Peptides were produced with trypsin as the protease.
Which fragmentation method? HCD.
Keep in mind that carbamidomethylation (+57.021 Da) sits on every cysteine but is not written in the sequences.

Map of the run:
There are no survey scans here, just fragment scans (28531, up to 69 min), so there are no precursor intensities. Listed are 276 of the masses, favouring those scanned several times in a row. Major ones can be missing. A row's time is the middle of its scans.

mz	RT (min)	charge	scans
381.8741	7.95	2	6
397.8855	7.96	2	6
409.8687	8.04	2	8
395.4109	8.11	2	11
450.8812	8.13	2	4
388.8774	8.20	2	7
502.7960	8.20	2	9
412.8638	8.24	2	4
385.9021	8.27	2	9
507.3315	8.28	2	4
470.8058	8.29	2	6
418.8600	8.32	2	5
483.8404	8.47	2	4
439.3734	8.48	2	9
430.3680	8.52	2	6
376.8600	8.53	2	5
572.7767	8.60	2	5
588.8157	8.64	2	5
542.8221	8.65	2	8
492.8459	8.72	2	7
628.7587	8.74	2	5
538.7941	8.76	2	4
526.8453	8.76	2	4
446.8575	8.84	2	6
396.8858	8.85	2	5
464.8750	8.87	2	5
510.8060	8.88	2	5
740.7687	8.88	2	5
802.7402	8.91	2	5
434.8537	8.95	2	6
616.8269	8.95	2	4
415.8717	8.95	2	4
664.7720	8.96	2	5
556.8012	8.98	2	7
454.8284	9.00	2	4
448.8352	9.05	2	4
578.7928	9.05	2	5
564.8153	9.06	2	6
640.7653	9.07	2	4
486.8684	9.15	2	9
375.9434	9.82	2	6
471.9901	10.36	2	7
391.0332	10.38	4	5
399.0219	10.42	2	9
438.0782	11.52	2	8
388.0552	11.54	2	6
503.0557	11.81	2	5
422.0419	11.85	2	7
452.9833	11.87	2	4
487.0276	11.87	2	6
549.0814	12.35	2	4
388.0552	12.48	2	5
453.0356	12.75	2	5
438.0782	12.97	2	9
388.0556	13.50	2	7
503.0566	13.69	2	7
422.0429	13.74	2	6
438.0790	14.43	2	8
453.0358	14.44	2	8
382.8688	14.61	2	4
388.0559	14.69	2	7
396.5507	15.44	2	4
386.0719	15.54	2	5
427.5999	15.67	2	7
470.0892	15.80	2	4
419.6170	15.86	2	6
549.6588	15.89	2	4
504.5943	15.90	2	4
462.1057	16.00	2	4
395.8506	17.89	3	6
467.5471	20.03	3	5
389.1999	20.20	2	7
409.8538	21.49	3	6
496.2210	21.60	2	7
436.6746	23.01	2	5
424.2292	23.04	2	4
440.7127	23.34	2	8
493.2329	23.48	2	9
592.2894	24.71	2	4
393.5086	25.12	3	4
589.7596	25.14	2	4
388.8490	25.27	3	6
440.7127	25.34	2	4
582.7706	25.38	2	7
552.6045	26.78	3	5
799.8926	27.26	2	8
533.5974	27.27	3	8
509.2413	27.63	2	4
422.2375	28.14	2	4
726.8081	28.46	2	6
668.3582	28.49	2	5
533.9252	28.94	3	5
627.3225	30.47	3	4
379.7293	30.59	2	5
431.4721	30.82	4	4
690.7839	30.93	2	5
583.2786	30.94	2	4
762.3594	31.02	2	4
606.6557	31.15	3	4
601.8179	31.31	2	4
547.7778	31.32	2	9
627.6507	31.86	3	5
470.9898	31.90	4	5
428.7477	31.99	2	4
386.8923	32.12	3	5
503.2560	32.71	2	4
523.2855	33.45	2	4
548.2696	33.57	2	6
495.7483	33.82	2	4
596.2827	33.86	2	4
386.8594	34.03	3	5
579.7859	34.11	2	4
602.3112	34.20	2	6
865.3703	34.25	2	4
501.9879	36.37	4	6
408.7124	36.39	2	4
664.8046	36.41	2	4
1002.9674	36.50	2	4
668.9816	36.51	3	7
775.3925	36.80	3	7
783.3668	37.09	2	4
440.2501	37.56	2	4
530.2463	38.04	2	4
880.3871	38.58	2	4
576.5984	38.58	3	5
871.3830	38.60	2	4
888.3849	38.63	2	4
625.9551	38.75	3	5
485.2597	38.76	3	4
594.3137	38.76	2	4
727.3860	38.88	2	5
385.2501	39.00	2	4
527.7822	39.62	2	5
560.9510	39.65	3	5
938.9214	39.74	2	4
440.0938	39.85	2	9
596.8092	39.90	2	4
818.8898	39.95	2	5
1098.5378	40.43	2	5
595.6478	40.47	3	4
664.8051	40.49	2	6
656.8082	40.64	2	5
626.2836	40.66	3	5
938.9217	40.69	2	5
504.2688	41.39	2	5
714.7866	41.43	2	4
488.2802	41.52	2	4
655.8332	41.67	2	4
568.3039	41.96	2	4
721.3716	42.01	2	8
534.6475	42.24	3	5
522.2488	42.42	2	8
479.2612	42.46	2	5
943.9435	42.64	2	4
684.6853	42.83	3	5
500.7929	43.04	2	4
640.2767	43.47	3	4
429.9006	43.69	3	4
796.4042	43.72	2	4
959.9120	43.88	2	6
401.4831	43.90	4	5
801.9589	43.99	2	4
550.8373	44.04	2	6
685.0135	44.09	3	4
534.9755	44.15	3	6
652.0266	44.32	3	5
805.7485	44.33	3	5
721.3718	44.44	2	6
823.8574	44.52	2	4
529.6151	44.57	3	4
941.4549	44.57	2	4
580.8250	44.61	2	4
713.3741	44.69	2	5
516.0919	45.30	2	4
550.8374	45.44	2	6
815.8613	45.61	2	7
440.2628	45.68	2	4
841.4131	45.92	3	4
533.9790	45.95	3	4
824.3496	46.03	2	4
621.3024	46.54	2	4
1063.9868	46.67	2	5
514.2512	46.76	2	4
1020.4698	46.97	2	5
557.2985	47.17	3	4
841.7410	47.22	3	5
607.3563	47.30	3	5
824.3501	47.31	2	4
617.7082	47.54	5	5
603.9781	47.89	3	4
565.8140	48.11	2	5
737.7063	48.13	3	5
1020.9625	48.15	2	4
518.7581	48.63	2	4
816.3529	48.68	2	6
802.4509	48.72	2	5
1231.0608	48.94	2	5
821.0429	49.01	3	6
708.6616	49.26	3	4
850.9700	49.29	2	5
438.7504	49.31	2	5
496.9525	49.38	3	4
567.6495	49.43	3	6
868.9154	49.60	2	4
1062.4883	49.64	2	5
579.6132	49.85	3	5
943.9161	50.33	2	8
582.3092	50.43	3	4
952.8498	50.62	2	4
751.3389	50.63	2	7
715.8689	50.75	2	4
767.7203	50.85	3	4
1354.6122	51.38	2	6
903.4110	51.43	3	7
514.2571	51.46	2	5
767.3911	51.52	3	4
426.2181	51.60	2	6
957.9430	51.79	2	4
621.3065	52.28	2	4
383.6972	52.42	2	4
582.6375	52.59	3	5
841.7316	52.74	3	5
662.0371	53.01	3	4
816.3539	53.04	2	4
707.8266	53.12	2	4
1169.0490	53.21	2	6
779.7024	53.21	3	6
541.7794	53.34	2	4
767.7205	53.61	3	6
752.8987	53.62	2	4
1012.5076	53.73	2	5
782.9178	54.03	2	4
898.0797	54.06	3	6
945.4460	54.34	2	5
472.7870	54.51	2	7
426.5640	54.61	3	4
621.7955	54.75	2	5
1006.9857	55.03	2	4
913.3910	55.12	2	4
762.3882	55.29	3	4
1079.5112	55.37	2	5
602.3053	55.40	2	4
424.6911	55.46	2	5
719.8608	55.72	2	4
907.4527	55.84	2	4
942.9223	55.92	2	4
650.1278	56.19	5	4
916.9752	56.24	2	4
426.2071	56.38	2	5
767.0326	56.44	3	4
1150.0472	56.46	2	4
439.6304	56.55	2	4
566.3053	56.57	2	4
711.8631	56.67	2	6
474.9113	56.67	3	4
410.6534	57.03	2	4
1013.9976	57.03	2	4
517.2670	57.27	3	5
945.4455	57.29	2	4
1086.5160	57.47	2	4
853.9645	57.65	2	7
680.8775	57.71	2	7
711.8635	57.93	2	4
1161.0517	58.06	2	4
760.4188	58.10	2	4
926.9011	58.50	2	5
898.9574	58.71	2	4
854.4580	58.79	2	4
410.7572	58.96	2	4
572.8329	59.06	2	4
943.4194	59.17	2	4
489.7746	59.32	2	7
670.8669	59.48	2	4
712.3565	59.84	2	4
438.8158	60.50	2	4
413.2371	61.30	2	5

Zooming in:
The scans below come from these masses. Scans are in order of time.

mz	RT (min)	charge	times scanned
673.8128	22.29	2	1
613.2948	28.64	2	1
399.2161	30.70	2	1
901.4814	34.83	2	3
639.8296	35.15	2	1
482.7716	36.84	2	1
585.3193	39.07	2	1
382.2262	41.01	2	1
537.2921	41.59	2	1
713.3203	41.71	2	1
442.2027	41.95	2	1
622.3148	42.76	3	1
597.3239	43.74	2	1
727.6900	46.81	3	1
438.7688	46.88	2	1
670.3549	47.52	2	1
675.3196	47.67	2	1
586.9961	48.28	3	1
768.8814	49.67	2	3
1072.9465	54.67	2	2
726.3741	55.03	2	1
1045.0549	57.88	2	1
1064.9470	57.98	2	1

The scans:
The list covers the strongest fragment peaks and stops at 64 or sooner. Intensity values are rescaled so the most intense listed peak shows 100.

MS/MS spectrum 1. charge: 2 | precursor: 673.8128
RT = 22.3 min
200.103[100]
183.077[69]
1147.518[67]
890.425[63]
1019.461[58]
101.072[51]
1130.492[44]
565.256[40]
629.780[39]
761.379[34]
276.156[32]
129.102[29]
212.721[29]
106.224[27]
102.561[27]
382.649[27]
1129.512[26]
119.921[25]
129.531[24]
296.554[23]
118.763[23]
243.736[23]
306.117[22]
Interpretation: AQQEEENNKEK
Chance of being right: 0.99
Lower-ranked matches: none found
Peak labels:
  101.072 immonium Q
  129.102 y1-H2O
  183.077 b2-NH3
  200.103 b2
  276.156 y2
  565.256 y9-H2O 2+
  629.780 y10-NH3 2+
  761.379 y6
  890.425 y7
  1019.461 y8
  1129.512 y9-H2O
  1130.492 y9-NH3
  1147.518 y9

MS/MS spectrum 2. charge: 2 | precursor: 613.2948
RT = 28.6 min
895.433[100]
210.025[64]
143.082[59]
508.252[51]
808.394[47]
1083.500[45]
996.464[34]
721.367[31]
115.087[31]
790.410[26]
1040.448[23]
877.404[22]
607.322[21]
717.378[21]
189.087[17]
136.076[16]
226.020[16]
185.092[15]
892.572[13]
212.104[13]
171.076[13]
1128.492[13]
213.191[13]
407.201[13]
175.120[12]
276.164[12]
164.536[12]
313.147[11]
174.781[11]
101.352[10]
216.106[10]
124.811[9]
Interpretation: AASTSSNVTMTR
Chance of being right: 0.99
Lower-ranked matches: none found
Peak labels:
  115.087 a2
  143.082 b2
  171.076 internal ST-H2O
  175.120 y1
  189.087 internal ST
  212.104 b3-H2O
  276.164 y2
  313.147 b4-H2O
  407.201 y3
  508.252 y4
  607.322 y5
  721.367 y6
  808.394 y7
  877.404 y8-H2O
  895.433 y8
  996.464 y9
  1083.500 y10

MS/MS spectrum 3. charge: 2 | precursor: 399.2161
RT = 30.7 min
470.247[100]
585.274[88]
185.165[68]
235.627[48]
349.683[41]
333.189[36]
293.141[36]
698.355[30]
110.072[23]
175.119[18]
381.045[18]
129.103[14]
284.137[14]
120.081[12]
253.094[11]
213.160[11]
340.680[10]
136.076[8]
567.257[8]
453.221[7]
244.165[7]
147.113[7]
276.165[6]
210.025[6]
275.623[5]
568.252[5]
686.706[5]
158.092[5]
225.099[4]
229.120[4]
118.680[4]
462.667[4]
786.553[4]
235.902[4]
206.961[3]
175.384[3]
Interpretation: VLDHGTR
Chance of being right: 0.99
Lower-ranked matches: none found
Peak labels:
  110.072 immonium H
  158.092 y1-NH3
  175.119 y1
  185.165 a2
  213.160 b2
  225.099 internal DH-CO
  229.120 internal LD
  235.627 y4 2+
  253.094 internal DH
  276.165 y2
  284.137 y5-H2O 2+
  293.141 y5 2+
  333.189 y3
  340.680 y6-H2O 2+
  349.683 y6 2+
  453.221 y4-NH3
  470.247 y4
  568.252 y5-NH3
  585.274 y5
  698.355 y6

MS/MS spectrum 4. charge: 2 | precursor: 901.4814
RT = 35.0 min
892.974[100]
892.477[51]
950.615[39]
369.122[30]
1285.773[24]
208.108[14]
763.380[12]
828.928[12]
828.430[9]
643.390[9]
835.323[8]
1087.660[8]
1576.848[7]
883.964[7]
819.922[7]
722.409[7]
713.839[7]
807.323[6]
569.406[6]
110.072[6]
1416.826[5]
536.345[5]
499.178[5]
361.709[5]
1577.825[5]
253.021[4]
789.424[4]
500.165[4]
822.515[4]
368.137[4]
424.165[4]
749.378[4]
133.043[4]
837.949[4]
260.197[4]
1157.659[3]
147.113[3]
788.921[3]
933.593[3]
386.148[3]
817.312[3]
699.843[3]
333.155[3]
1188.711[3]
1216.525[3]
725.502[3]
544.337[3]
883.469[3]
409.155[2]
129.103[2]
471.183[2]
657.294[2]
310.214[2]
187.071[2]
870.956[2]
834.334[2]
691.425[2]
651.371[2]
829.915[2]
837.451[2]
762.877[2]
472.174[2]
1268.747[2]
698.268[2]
Interpretation: QPCMPTHPQRPLVLK
Chance of being right: 0.99
Lower-ranked matches: none found
Peak labels:
  110.072 immonium H
  129.103 y1-H2O
  133.043 immonium C(cam)
  147.113 y1
  208.108 b2-H2O
  260.197 y2
  310.214 internal PLV
  368.137 b3-H2O
  369.122 b3-NH3
  386.148 b3
  499.178 b4-H2O
  500.165 b4-NH3
  544.337 y9 2+
  569.406 y5
  643.390 y11 2+
  657.294 b11-NH3 2+
  691.425 internal PQRPLV
  698.268 b6-NH3
  713.839 b12-NH3 2+
  725.502 y6
  762.877 b13-H2O 2+
  763.380 b13-NH3 2+
  788.921 y13 2+
  789.424 y13 2+ iso1
  819.922 b14-NH3 2+
  828.430 b14 2+
  828.928 y14-NH3 2+
  834.334 b7-H2O
  835.323 b7-NH3
  837.451 y14 2+
  837.949 y14 2+ iso1
  892.477 precursor-H2O 2+
  892.974 precursor-NH3 2+
  933.593 y8-NH3
  950.615 y8
  1087.660 y9
  1188.711 y10
  1216.525 b10-NH3
  1268.747 y11-NH3
  1285.773 y11
  1416.826 y12
  1576.848 y13

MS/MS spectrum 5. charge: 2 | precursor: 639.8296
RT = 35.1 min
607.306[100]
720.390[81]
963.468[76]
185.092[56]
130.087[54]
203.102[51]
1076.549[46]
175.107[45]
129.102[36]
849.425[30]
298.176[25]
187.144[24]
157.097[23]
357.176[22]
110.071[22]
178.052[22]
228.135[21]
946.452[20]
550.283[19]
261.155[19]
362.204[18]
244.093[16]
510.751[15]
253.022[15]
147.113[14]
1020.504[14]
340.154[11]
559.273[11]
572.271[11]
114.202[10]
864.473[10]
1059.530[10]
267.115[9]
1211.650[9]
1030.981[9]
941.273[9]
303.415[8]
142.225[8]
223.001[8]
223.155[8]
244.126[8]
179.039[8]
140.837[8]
Interpretation: TTLNELGSTTNK
Chance of being right: 0.99
Lower-ranked matches: none found
Peak labels:
  129.102 y1-H2O
  130.087 y1-NH3
  147.113 y1
  175.107 a2
  185.092 b2-H2O
  203.102 b2
  228.135 internal LN
  244.093 internal NE
  244.126 y2-NH3
  261.155 y2
  298.176 b3-H2O
  357.176 internal LNE
  362.204 y3
  550.283 y5
  559.273 b5
  607.306 y6
  720.390 y7
  849.425 y8
  946.452 y9-NH3
  963.468 y9
  1059.530 y10-NH3
  1076.549 y10

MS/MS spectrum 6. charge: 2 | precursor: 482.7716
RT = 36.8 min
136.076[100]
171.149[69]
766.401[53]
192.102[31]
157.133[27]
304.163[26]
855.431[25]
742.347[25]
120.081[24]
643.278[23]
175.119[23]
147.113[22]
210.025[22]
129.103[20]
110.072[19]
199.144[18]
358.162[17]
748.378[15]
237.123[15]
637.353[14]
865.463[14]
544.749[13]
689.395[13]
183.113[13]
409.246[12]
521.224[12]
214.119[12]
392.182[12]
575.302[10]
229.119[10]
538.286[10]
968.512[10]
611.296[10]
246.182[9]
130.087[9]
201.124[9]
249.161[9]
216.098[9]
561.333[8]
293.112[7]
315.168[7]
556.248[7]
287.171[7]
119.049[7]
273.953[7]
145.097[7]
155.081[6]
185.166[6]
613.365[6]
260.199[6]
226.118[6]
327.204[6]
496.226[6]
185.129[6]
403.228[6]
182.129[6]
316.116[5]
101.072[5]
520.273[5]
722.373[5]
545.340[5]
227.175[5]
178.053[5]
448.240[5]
Interpretation: VVEVEYVK
Chance of being right: 0.99
Lower-ranked matches: none found
Peak labels:
  129.103 y1-H2O
  130.087 y1-NH3
  136.076 immonium Y
  147.113 y1
  171.149 a2
  199.144 b2
  246.182 y2
  358.162 internal EVE
  392.182 internal VEY
  409.246 y3
  520.273 y4-H2O
  521.224 internal EVEY
  538.286 y4
  637.353 y5
  748.378 y6-H2O
  766.401 y6
  865.463 y7
Another precursor seems to contribute: YTGGVILVSHDER, 3+, precursor 482.58. Ions: y1 175.119, y2 304.163, y4 556.248, y5 643.278, y6 742.347, y7 855.431, y8 968.512

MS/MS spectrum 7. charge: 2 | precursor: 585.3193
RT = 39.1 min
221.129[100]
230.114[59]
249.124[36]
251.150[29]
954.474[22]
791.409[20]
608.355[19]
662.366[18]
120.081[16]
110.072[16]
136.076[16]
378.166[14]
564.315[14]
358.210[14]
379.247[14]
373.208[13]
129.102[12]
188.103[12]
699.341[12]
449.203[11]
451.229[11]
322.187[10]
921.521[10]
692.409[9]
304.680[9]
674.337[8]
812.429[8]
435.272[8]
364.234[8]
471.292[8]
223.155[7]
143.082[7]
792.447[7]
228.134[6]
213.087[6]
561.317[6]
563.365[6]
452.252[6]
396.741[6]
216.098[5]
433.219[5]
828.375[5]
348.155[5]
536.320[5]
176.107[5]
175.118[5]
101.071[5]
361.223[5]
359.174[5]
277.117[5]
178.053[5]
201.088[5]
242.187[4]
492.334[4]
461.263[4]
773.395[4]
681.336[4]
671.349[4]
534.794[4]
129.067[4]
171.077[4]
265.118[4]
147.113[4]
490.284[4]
Interpretation: TFEALHLKPN
Chance of being right: 0.99
Lower-ranked matches: none found
Peak labels:
  110.072 immonium H
  120.081 immonium F
  201.088 internal EA
  213.087 y2-NH3
  221.129 a2
  223.155 internal LH-CO
  230.114 y2
  242.187 internal LK
  249.124 b2
  251.150 internal LH
  277.117 internal FE
  304.680 y5 2+
  322.187 internal ALH
  348.155 internal FEA
  358.210 y3
  361.223 y6 2+
  364.234 internal LHL
  378.166 b3
  379.247 internal HLK
  396.741 y7 2+
  435.272 internal ALHL
  449.203 b4
  451.229 internal EALH
  452.252 y8-H2O 2+
  461.263 y8 2+
  471.292 y4
  534.794 y9 2+
  608.355 y5
  671.349 a6
  681.336 b6-H2O
  699.341 b6
  812.429 b7
  921.521 y8

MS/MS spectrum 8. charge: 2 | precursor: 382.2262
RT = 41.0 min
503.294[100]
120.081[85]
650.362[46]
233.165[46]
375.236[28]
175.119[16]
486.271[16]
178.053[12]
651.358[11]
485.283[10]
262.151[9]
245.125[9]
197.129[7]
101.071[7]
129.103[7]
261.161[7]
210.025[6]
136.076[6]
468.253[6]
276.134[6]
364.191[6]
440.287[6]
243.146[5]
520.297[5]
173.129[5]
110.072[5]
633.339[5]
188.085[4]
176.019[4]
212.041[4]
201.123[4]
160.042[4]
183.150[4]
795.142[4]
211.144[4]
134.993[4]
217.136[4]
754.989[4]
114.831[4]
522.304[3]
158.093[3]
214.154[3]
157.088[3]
Interpretation: LFGAISR
Chance of being right: 0.85
Lower-ranked matches: none found
Peak labels:
  120.081 immonium F
  158.093 y1-NH3
  173.129 internal IS-CO
  175.119 y1
  201.123 internal IS
  233.165 a2
  245.125 y2-NH3
  261.161 b2
  262.151 y2
  276.134 internal FGA
  375.236 y3
  485.283 y5-H2O
  486.271 y5-NH3
  503.294 y5
  633.339 y6-NH3
  650.362 y6

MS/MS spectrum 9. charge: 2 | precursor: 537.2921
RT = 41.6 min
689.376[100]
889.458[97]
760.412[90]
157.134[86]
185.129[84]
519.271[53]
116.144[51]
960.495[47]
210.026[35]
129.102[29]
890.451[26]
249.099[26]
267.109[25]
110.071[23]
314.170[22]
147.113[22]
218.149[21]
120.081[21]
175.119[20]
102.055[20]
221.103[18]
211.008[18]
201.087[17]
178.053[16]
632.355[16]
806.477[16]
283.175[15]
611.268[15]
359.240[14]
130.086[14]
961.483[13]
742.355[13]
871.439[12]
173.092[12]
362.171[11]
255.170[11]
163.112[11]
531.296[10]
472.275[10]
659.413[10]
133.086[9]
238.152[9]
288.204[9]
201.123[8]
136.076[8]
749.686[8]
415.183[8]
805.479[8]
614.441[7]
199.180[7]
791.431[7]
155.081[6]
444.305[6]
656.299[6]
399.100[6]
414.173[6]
Interpretation: LAEAGLCALR
Chance of being right: 0.99
Lower-ranked matches: none found
Peak labels:
  102.055 immonium E
  157.134 a2
  173.092 internal AE-CO
  175.119 y1
  185.129 b2
  201.087 internal AE
  288.204 y2
  314.170 b3
  359.240 y3
  519.271 y4
  632.355 y5
  689.376 y6
  760.412 y7
  871.439 y8-H2O
  889.458 y8
  960.495 y9

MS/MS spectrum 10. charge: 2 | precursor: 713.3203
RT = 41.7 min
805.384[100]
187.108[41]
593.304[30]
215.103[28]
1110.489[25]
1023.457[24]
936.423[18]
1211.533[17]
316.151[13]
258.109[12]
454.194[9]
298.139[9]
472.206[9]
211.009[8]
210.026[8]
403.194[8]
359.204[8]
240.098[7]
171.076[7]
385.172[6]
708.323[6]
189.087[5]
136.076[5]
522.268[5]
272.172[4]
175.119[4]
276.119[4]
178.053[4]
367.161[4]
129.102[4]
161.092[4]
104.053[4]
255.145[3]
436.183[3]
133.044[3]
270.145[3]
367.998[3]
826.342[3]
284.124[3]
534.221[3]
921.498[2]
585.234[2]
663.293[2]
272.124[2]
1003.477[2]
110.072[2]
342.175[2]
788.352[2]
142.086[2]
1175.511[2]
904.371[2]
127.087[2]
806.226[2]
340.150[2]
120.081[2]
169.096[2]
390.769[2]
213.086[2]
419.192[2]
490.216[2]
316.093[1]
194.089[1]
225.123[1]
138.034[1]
Interpretation: DVTSSMPDAYSPR
Chance of being right: 0.99
Lower-ranked matches: none found
Peak labels:
  104.053 immonium M
  136.076 immonium Y
  161.092 internal TS-CO
  171.076 internal TS-H2O
  175.119 y1
  187.108 a2
  189.087 internal TS
  213.086 internal PD
  215.103 b2
  255.145 y2-NH3
  258.109 internal TSS-H2O
  272.172 y2
  276.119 internal TSS
  284.124 internal PDA
  298.139 b3-H2O
  316.151 b3
  342.175 y3-NH3
  359.204 y3
  385.172 b4-H2O
  403.194 y7 2+
  419.192 internal AYSP
  472.206 b5-H2O
  490.216 b5
  522.268 y4
  534.221 internal PDAYS
  593.304 y5
  788.352 y7-NH3
  805.384 y7
  904.371 b9
  936.423 y8
  1023.457 y9
  1110.489 y10
  1211.533 y11

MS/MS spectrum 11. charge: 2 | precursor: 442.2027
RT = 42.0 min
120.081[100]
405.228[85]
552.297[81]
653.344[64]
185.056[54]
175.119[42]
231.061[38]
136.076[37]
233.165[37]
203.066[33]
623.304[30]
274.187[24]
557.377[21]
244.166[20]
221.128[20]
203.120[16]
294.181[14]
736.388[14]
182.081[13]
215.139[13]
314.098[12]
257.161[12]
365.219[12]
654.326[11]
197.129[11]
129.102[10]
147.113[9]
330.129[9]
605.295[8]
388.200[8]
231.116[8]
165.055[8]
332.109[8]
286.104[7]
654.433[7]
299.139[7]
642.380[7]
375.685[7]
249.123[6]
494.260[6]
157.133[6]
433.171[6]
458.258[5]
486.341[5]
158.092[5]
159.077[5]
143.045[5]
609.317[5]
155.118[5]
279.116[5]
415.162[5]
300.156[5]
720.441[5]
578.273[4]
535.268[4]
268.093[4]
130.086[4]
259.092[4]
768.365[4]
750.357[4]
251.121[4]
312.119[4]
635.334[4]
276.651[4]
Interpretation: DDTFMVR
Chance of being right: 0.99
Lower-ranked matches: none found
Peak labels:
  120.081 immonium F
  158.092 y1-NH3
  175.119 y1
  203.066 a2
  203.120 internal MV-CO
  221.128 internal TF-CO
  231.061 b2
  231.116 internal MV
  249.123 internal TF
  251.121 internal FM-CO
  257.161 y2-NH3
  274.187 y2
  276.651 y4 2+
  279.116 internal FM
  314.098 b3-H2O
  332.109 b3
  375.685 y6-H2O 2+
  388.200 y3-NH3
  405.228 y3
  535.268 y4-NH3
  552.297 y4
  635.334 y5-H2O
  653.344 y5
  750.357 y6-H2O
  768.365 y6

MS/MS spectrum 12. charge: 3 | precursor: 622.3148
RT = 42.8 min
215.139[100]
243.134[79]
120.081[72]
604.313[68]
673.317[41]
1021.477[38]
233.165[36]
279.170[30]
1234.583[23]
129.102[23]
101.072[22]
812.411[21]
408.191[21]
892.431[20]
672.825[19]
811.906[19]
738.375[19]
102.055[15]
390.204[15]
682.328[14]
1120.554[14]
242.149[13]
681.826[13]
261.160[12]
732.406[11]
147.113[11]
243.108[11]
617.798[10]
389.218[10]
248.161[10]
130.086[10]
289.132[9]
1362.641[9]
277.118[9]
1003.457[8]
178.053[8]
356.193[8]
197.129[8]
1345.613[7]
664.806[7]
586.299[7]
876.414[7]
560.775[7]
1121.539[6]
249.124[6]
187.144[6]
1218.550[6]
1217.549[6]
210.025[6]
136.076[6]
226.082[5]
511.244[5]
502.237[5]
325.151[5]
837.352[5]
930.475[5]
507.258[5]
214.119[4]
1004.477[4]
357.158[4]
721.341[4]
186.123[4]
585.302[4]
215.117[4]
Interpretation: LEFLQNVECKPVCTK
Chance of being right: 0.99
Lower-ranked matches: none found
Peak labels:
  101.072 immonium Q
  102.055 immonium E
  120.081 immonium F
  129.102 y1-H2O
  130.086 y1-NH3
  147.113 y1
  186.123 internal NV-CO
  197.129 internal PV
  214.119 internal NV
  215.139 a2
  233.165 internal FL-CO
  242.149 internal LQ
  243.108 internal QN
  243.134 b2
  248.161 y2
  249.124 internal EF-CO
  261.160 internal FL
  277.118 internal EF
  289.132 internal CK
  356.193 internal LQN
  357.158 internal PVC
  389.218 internal FLQ
  390.204 b3
  408.191 y3
  502.237 y8-H2O 2+
  507.258 y4
  511.244 y8 2+
  560.775 y9 2+
  586.299 y5-H2O
  604.313 y5
  617.798 y10 2+
  672.825 y11-H2O 2+
  673.317 y11-NH3 2+
  681.826 y11 2+
  682.328 y11 2+ iso1
  732.406 y6
  738.375 y12 2+
  811.906 y13 2+
  812.411 y13 2+ iso1
  876.414 y14 2+
  892.431 y7
  1003.457 y8-H2O
  1021.477 y8
  1120.554 y9
  1217.549 y10-NH3
  1218.550 y10-NH3 iso1
  1234.583 y10
  1345.613 y11-NH3
  1362.641 y11

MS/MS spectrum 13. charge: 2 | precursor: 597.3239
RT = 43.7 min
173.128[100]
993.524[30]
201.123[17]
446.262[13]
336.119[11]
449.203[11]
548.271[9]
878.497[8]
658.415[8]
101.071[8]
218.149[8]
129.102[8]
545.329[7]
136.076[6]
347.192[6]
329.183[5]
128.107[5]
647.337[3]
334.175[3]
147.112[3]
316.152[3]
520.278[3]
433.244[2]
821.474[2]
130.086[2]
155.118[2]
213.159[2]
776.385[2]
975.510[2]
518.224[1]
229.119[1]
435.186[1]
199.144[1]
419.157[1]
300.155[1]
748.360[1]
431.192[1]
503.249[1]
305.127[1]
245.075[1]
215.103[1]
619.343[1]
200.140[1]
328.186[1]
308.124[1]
Interpretation: TVDGYLVVEAK
Chance of being right: 0.99
Lower-ranked matches: none found
Peak labels:
  129.102 y1-H2O
  130.086 y1-NH3
  136.076 immonium Y
  147.112 y1
  173.128 a2
  199.144 internal VV
  200.140 y2-H2O
  201.123 b2
  213.159 internal LV
  215.103 internal VD
  218.149 y2
  229.119 internal VE
  300.155 internal VEA
  316.152 b3
  328.186 internal VVE
  329.183 y3-H2O
  334.175 internal GYL
  336.119 internal DGY
  347.192 y3
  433.244 internal GYLV
  435.186 internal VDGY
  446.262 y4
  449.203 internal DGYL
  518.224 b5-H2O
  545.329 y5
  658.415 y6
  821.474 y7
  878.497 y8
  975.510 y9-H2O
  993.524 y9

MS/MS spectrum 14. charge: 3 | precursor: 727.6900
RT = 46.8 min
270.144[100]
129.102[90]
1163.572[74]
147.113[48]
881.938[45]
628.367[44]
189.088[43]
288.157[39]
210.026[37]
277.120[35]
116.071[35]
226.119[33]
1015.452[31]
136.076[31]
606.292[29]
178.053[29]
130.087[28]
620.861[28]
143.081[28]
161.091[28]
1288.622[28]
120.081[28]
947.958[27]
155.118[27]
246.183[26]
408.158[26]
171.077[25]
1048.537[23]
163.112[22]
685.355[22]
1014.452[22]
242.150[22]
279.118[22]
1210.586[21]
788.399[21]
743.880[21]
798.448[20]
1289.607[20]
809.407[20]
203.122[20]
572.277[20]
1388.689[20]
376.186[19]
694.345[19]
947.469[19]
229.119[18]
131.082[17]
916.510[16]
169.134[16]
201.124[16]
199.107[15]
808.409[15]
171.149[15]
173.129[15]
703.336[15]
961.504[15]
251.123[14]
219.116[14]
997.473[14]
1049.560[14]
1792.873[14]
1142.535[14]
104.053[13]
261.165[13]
Interpretation: STVMFEVVENEKCPADVVK
Chance of being right: 0.99
Lower-ranked matches: none found
Peak labels:
  104.053 immonium M
  120.081 immonium F
  129.102 y1-H2O
  130.087 y1-NH3
  147.113 y1
  161.091 a2
  171.077 b2-H2O
  173.129 y3 2+
  189.088 b2
  246.183 y2
  270.144 b3-H2O
  288.157 b3
  376.186 internal FEV
  408.158 internal MFE
  628.367 y6
  685.355 y12-H2O 2+
  694.345 y12 2+
  743.880 y13 2+
  788.399 y7
  808.409 y14 2+
  881.938 y15 2+
  916.510 y8
  947.469 y16 2+
  1288.622 y11

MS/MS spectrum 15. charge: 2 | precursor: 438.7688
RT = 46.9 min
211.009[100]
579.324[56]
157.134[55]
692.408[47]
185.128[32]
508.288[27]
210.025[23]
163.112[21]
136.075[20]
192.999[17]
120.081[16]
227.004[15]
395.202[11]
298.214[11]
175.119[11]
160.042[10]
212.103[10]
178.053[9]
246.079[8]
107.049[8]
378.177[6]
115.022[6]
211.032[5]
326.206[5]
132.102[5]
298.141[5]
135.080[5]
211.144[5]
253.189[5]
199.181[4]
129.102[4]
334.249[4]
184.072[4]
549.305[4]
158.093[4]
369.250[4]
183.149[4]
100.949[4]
Interpretation: ALLALYGR
Chance of being right: 0.99
Lower-ranked matches: none found
Peak labels:
  136.075 immonium Y
  157.134 a2
  158.093 y1-NH3
  175.119 y1
  185.128 b2
  298.214 b3
  369.250 b4
  378.177 y3-NH3
  395.202 y3
  508.288 y4
  579.324 y5
  692.408 y6

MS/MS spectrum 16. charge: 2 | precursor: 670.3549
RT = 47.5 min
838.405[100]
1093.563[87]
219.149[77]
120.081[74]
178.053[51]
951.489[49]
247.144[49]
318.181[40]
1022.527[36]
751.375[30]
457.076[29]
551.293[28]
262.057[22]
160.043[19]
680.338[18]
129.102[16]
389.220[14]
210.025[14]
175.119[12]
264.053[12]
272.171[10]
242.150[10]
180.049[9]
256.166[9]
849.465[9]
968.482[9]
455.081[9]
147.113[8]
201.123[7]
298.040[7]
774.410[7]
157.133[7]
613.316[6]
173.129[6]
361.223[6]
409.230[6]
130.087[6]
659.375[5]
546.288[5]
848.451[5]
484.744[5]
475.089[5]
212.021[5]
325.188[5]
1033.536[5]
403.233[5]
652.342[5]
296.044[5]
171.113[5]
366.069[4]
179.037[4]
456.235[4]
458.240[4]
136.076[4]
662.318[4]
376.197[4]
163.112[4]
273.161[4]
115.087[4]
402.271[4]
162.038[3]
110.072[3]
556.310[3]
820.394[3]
Interpretation: FVAALSAEGTFAR
Chance of being right: 0.99
Lower-ranked matches: none found
Peak labels:
  120.081 immonium F
  171.113 internal VA
  173.129 internal LS-CO
  175.119 y1
  201.123 internal LS
  219.149 a2
  242.150 internal VAA
  247.144 b2
  256.166 internal AAL
  318.181 b3
  361.223 a4
  389.220 b4
  551.293 y5
  680.338 y6
  751.375 y7
  820.394 y8-H2O
  838.405 y8
  951.489 y9
  1022.527 y10
  1093.563 y11

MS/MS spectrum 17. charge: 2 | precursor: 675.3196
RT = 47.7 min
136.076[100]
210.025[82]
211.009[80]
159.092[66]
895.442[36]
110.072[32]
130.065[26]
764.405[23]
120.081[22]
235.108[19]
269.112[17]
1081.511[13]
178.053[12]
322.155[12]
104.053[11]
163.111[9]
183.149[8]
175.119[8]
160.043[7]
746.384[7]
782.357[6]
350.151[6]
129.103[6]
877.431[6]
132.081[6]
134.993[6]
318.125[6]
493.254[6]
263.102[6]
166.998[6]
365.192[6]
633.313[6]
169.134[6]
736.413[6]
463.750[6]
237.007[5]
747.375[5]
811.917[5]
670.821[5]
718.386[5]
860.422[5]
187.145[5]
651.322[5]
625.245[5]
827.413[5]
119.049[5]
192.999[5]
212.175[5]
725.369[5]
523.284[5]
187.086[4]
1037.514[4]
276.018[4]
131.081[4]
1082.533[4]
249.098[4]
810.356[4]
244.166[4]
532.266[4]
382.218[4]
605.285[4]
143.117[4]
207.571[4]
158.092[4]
Interpretation: LNHQGTLMWYS
Chance of being right: 0.99
Lower-ranked matches: none found
Peak labels:
  104.053 immonium M
  110.072 immonium H
  136.076 immonium Y
  159.092 immonium W
  269.112 y2
  318.125 internal MW
  322.155 internal WY-CO
  350.151 internal WY
  365.192 b3
  493.254 b4
  532.266 b5-H2O
  633.313 b6-H2O
  651.322 b6
  736.413 a7
  746.384 b7-H2O
  747.375 b7-NH3
  764.405 b7
  782.357 y6-H2O
  877.431 b8-H2O
  895.442 b8
  1081.511 b9

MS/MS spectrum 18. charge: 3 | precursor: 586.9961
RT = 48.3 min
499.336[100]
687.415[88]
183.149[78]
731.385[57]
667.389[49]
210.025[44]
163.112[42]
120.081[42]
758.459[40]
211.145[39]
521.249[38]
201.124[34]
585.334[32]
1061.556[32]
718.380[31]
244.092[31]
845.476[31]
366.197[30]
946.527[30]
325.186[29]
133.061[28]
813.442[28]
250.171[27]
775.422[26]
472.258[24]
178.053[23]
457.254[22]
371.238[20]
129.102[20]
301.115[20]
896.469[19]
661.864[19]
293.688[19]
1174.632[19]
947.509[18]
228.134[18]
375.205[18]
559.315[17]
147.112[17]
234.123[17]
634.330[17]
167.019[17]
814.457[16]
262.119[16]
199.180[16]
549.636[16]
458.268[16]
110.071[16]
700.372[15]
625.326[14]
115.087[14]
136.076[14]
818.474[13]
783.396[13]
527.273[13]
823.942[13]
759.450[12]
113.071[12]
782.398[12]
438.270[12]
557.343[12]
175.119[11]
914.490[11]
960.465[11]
Interpretation: LPINFLDTSATSPVRK
Chance of being right: 0.99
Lower-ranked matches: none found
Peak labels:
  120.081 immonium F
  129.102 y1-H2O
  147.112 y1
  183.149 a2
  211.145 b2
  228.134 internal IN
  234.123 internal NF-CO
  250.171 y4 2+
  262.119 internal NF
  293.688 y5 2+
  325.186 internal PIN
  375.205 internal INF
  438.270 b4
  472.258 internal PINF
  499.336 y4
  557.343 a5
  585.334 b5
  687.415 y6
  718.380 y13 2+
  758.459 y7
  813.442 b7
  814.457 y15-H2O 2+
  845.476 y8
  914.490 b8
  946.527 y9
  1061.556 y10
  1174.632 y11

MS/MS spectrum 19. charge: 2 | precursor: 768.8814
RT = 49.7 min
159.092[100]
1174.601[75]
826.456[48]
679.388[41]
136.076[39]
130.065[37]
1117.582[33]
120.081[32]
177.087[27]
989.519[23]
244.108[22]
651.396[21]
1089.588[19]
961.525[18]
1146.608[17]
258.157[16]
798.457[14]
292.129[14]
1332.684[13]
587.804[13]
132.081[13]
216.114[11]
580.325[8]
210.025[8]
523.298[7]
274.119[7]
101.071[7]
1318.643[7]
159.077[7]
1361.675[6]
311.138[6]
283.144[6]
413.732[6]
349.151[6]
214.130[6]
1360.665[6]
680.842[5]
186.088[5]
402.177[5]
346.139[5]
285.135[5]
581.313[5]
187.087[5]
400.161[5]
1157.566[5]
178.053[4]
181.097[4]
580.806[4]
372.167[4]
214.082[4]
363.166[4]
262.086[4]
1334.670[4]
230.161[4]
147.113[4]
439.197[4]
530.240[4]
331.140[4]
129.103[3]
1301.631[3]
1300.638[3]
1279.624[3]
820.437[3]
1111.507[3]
Interpretation: RTPPAGVFYQGWSA
Chance of being right: 0.99
Lower-ranked matches: none found
Peak labels:
  101.071 immonium Q
  120.081 immonium F
  136.076 immonium Y
  159.077 y2-H2O
  159.092 immonium W
  177.087 y2
  186.088 internal QG
  216.114 internal GW-CO
  230.161 a2
  244.108 internal GW
  258.157 b2
  274.119 internal WS
  283.144 internal FY-CO
  292.129 internal YQ
  311.138 internal FY
  331.140 internal GWS
  349.151 internal YQG
  363.166 y3
  372.167 internal QGW
  402.177 y4-H2O
  413.732 b8 2+
  439.197 internal FYQ
  523.298 b5
  530.240 y5-H2O
  580.325 b6
  587.804 b11 2+
  651.396 a7
  679.388 b7
  680.842 b12 2+
  798.457 a8
  826.456 b8
  961.525 a9
  989.519 b9
  1089.588 a10
  1117.582 b10
  1146.608 a11
  1157.566 b11-NH3
  1174.601 b11

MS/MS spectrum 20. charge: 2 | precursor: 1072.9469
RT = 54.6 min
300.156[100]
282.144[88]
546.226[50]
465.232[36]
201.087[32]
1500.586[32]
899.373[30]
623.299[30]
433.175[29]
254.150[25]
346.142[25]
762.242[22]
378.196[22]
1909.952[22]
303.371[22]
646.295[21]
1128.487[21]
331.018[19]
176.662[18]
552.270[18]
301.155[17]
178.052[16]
Interpretation: [Acetyl]-ASVMDVDEEEVEM[Oxidation]ASSSSGK
Chance of being right: 0.90
Lower-ranked matches: none found
Peak labels:
  201.087 b2
  282.144 b3-H2O
  300.156 b3
  346.142 internal VMD
  378.196 y4
  433.175 internal SVMD
  465.232 y5
  546.226 b5
  552.270 y6
  623.299 y7
  899.373 y9
  1500.586 y14

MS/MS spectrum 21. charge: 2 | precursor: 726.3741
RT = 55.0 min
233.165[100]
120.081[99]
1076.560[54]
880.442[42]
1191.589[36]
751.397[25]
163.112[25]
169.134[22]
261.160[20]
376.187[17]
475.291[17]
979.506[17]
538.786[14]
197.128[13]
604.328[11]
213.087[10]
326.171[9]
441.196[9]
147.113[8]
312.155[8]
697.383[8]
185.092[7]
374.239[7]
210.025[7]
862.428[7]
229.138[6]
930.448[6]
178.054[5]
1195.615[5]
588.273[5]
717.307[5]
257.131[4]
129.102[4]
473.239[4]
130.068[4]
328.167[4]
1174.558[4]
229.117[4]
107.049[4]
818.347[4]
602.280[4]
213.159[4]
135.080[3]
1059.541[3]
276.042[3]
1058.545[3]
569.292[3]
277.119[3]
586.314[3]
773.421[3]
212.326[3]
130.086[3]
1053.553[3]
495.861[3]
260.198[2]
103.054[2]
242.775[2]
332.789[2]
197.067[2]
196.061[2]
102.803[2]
Interpretation: FIDPVEFETNLK
Chance of being right: 0.99
Lower-ranked matches: none found
Peak labels:
  120.081 immonium F
  129.102 y1-H2O
  130.086 y1-NH3
  147.113 y1
  169.134 internal PV-CO
  185.092 internal DP-CO
  197.128 internal PV
  213.087 internal DP
  229.117 internal ID
  233.165 a2
  260.198 y2
  261.160 b2
  277.119 internal EF
  312.155 internal DPV
  326.171 internal IDP
  374.239 y3
  376.187 b3
  441.196 internal DPVE
  473.239 b4
  475.291 y4
  538.786 y9 2+
  586.314 y5-H2O
  602.280 internal PVEFE
  604.328 y5
  751.397 y6
  862.428 y7-H2O
  880.442 y7
  979.506 y8
  1058.545 y9-H2O
  1059.541 y9-NH3
  1076.560 y9
  1191.589 y10

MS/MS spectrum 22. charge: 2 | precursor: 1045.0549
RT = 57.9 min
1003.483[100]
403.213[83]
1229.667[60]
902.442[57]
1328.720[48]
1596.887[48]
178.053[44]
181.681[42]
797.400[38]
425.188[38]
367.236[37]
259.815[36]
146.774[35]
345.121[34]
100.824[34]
Interpretation: VGSSYPAVVLITPSVTDPMR
Chance of being right: 0.90
Lower-ranked matches: none found
Peak labels:
  367.236 internal PAVV
  403.213 y3
  902.442 y8
  1003.483 y9
  1229.667 y11
  1328.720 y12

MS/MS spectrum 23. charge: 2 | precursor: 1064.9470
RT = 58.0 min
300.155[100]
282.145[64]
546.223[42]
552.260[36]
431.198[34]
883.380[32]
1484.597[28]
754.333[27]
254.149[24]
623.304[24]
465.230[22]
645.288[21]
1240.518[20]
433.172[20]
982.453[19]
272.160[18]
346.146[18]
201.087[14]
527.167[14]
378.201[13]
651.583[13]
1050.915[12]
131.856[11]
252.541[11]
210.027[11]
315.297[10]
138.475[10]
Compared with scan 20, this peptide measures about 16.00 Da lighter. Shared peaks include that scan's b2, b3, b5, y4, y5, y6 and y7. Shifted by that mass: scan 20's y9 to 883.380, y14 to 1484.597.
Interpretation: [Acetyl]-ASVMDVDEEEVEMASSSSGK
Chance of being right: 0.99
Lower-ranked matches: none found
Peak labels:
  201.087 b2
  272.160 a3
  282.145 b3-H2O
  300.155 b3
  378.201 y4
  431.198 b4
  433.172 internal SVMD
  465.230 y5
  546.223 b5
  552.260 y6
  623.304 y7
  645.288 b6
  754.333 y8
  883.380 y9
  982.453 y10
  1240.518 y12
  1484.597 y14

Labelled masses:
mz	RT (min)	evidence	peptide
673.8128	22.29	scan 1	AQQEEENNKEK
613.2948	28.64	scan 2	AASTSSNVTMTR
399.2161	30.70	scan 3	VLDHGTR
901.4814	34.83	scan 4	QPCMPTHPQRPLVLK
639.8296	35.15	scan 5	TTLNELGSTTNK
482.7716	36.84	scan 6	VVEVEYVK
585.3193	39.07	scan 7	TFEALHLKPN
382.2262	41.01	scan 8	LFGAISR
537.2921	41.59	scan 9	LAEAGLCALR
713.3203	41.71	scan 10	DVTSSMPDAYSPR
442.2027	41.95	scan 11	DDTFMVR
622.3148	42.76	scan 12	LEFLQNVECKPVCTK
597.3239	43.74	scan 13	TVDGYLVVEAK
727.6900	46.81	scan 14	STVMFEVVENEKCPADVVK
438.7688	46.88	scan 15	ALLALYGR
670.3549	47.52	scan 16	FVAALSAEGTFAR
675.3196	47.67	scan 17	LNHQGTLMWYS
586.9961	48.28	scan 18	LPINFLDTSATSPVRK
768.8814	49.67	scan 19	RTPPAGVFYQGWSA
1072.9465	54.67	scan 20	[Acetyl]-ASVMDVDEEEVEM[Oxidation]ASSSSGK
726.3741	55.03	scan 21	FIDPVEFETNLK
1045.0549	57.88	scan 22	VGSSYPAVVLITPSVTDPMR
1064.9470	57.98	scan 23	[Acetyl]-ASVMDVDEEEVEMASSSSGK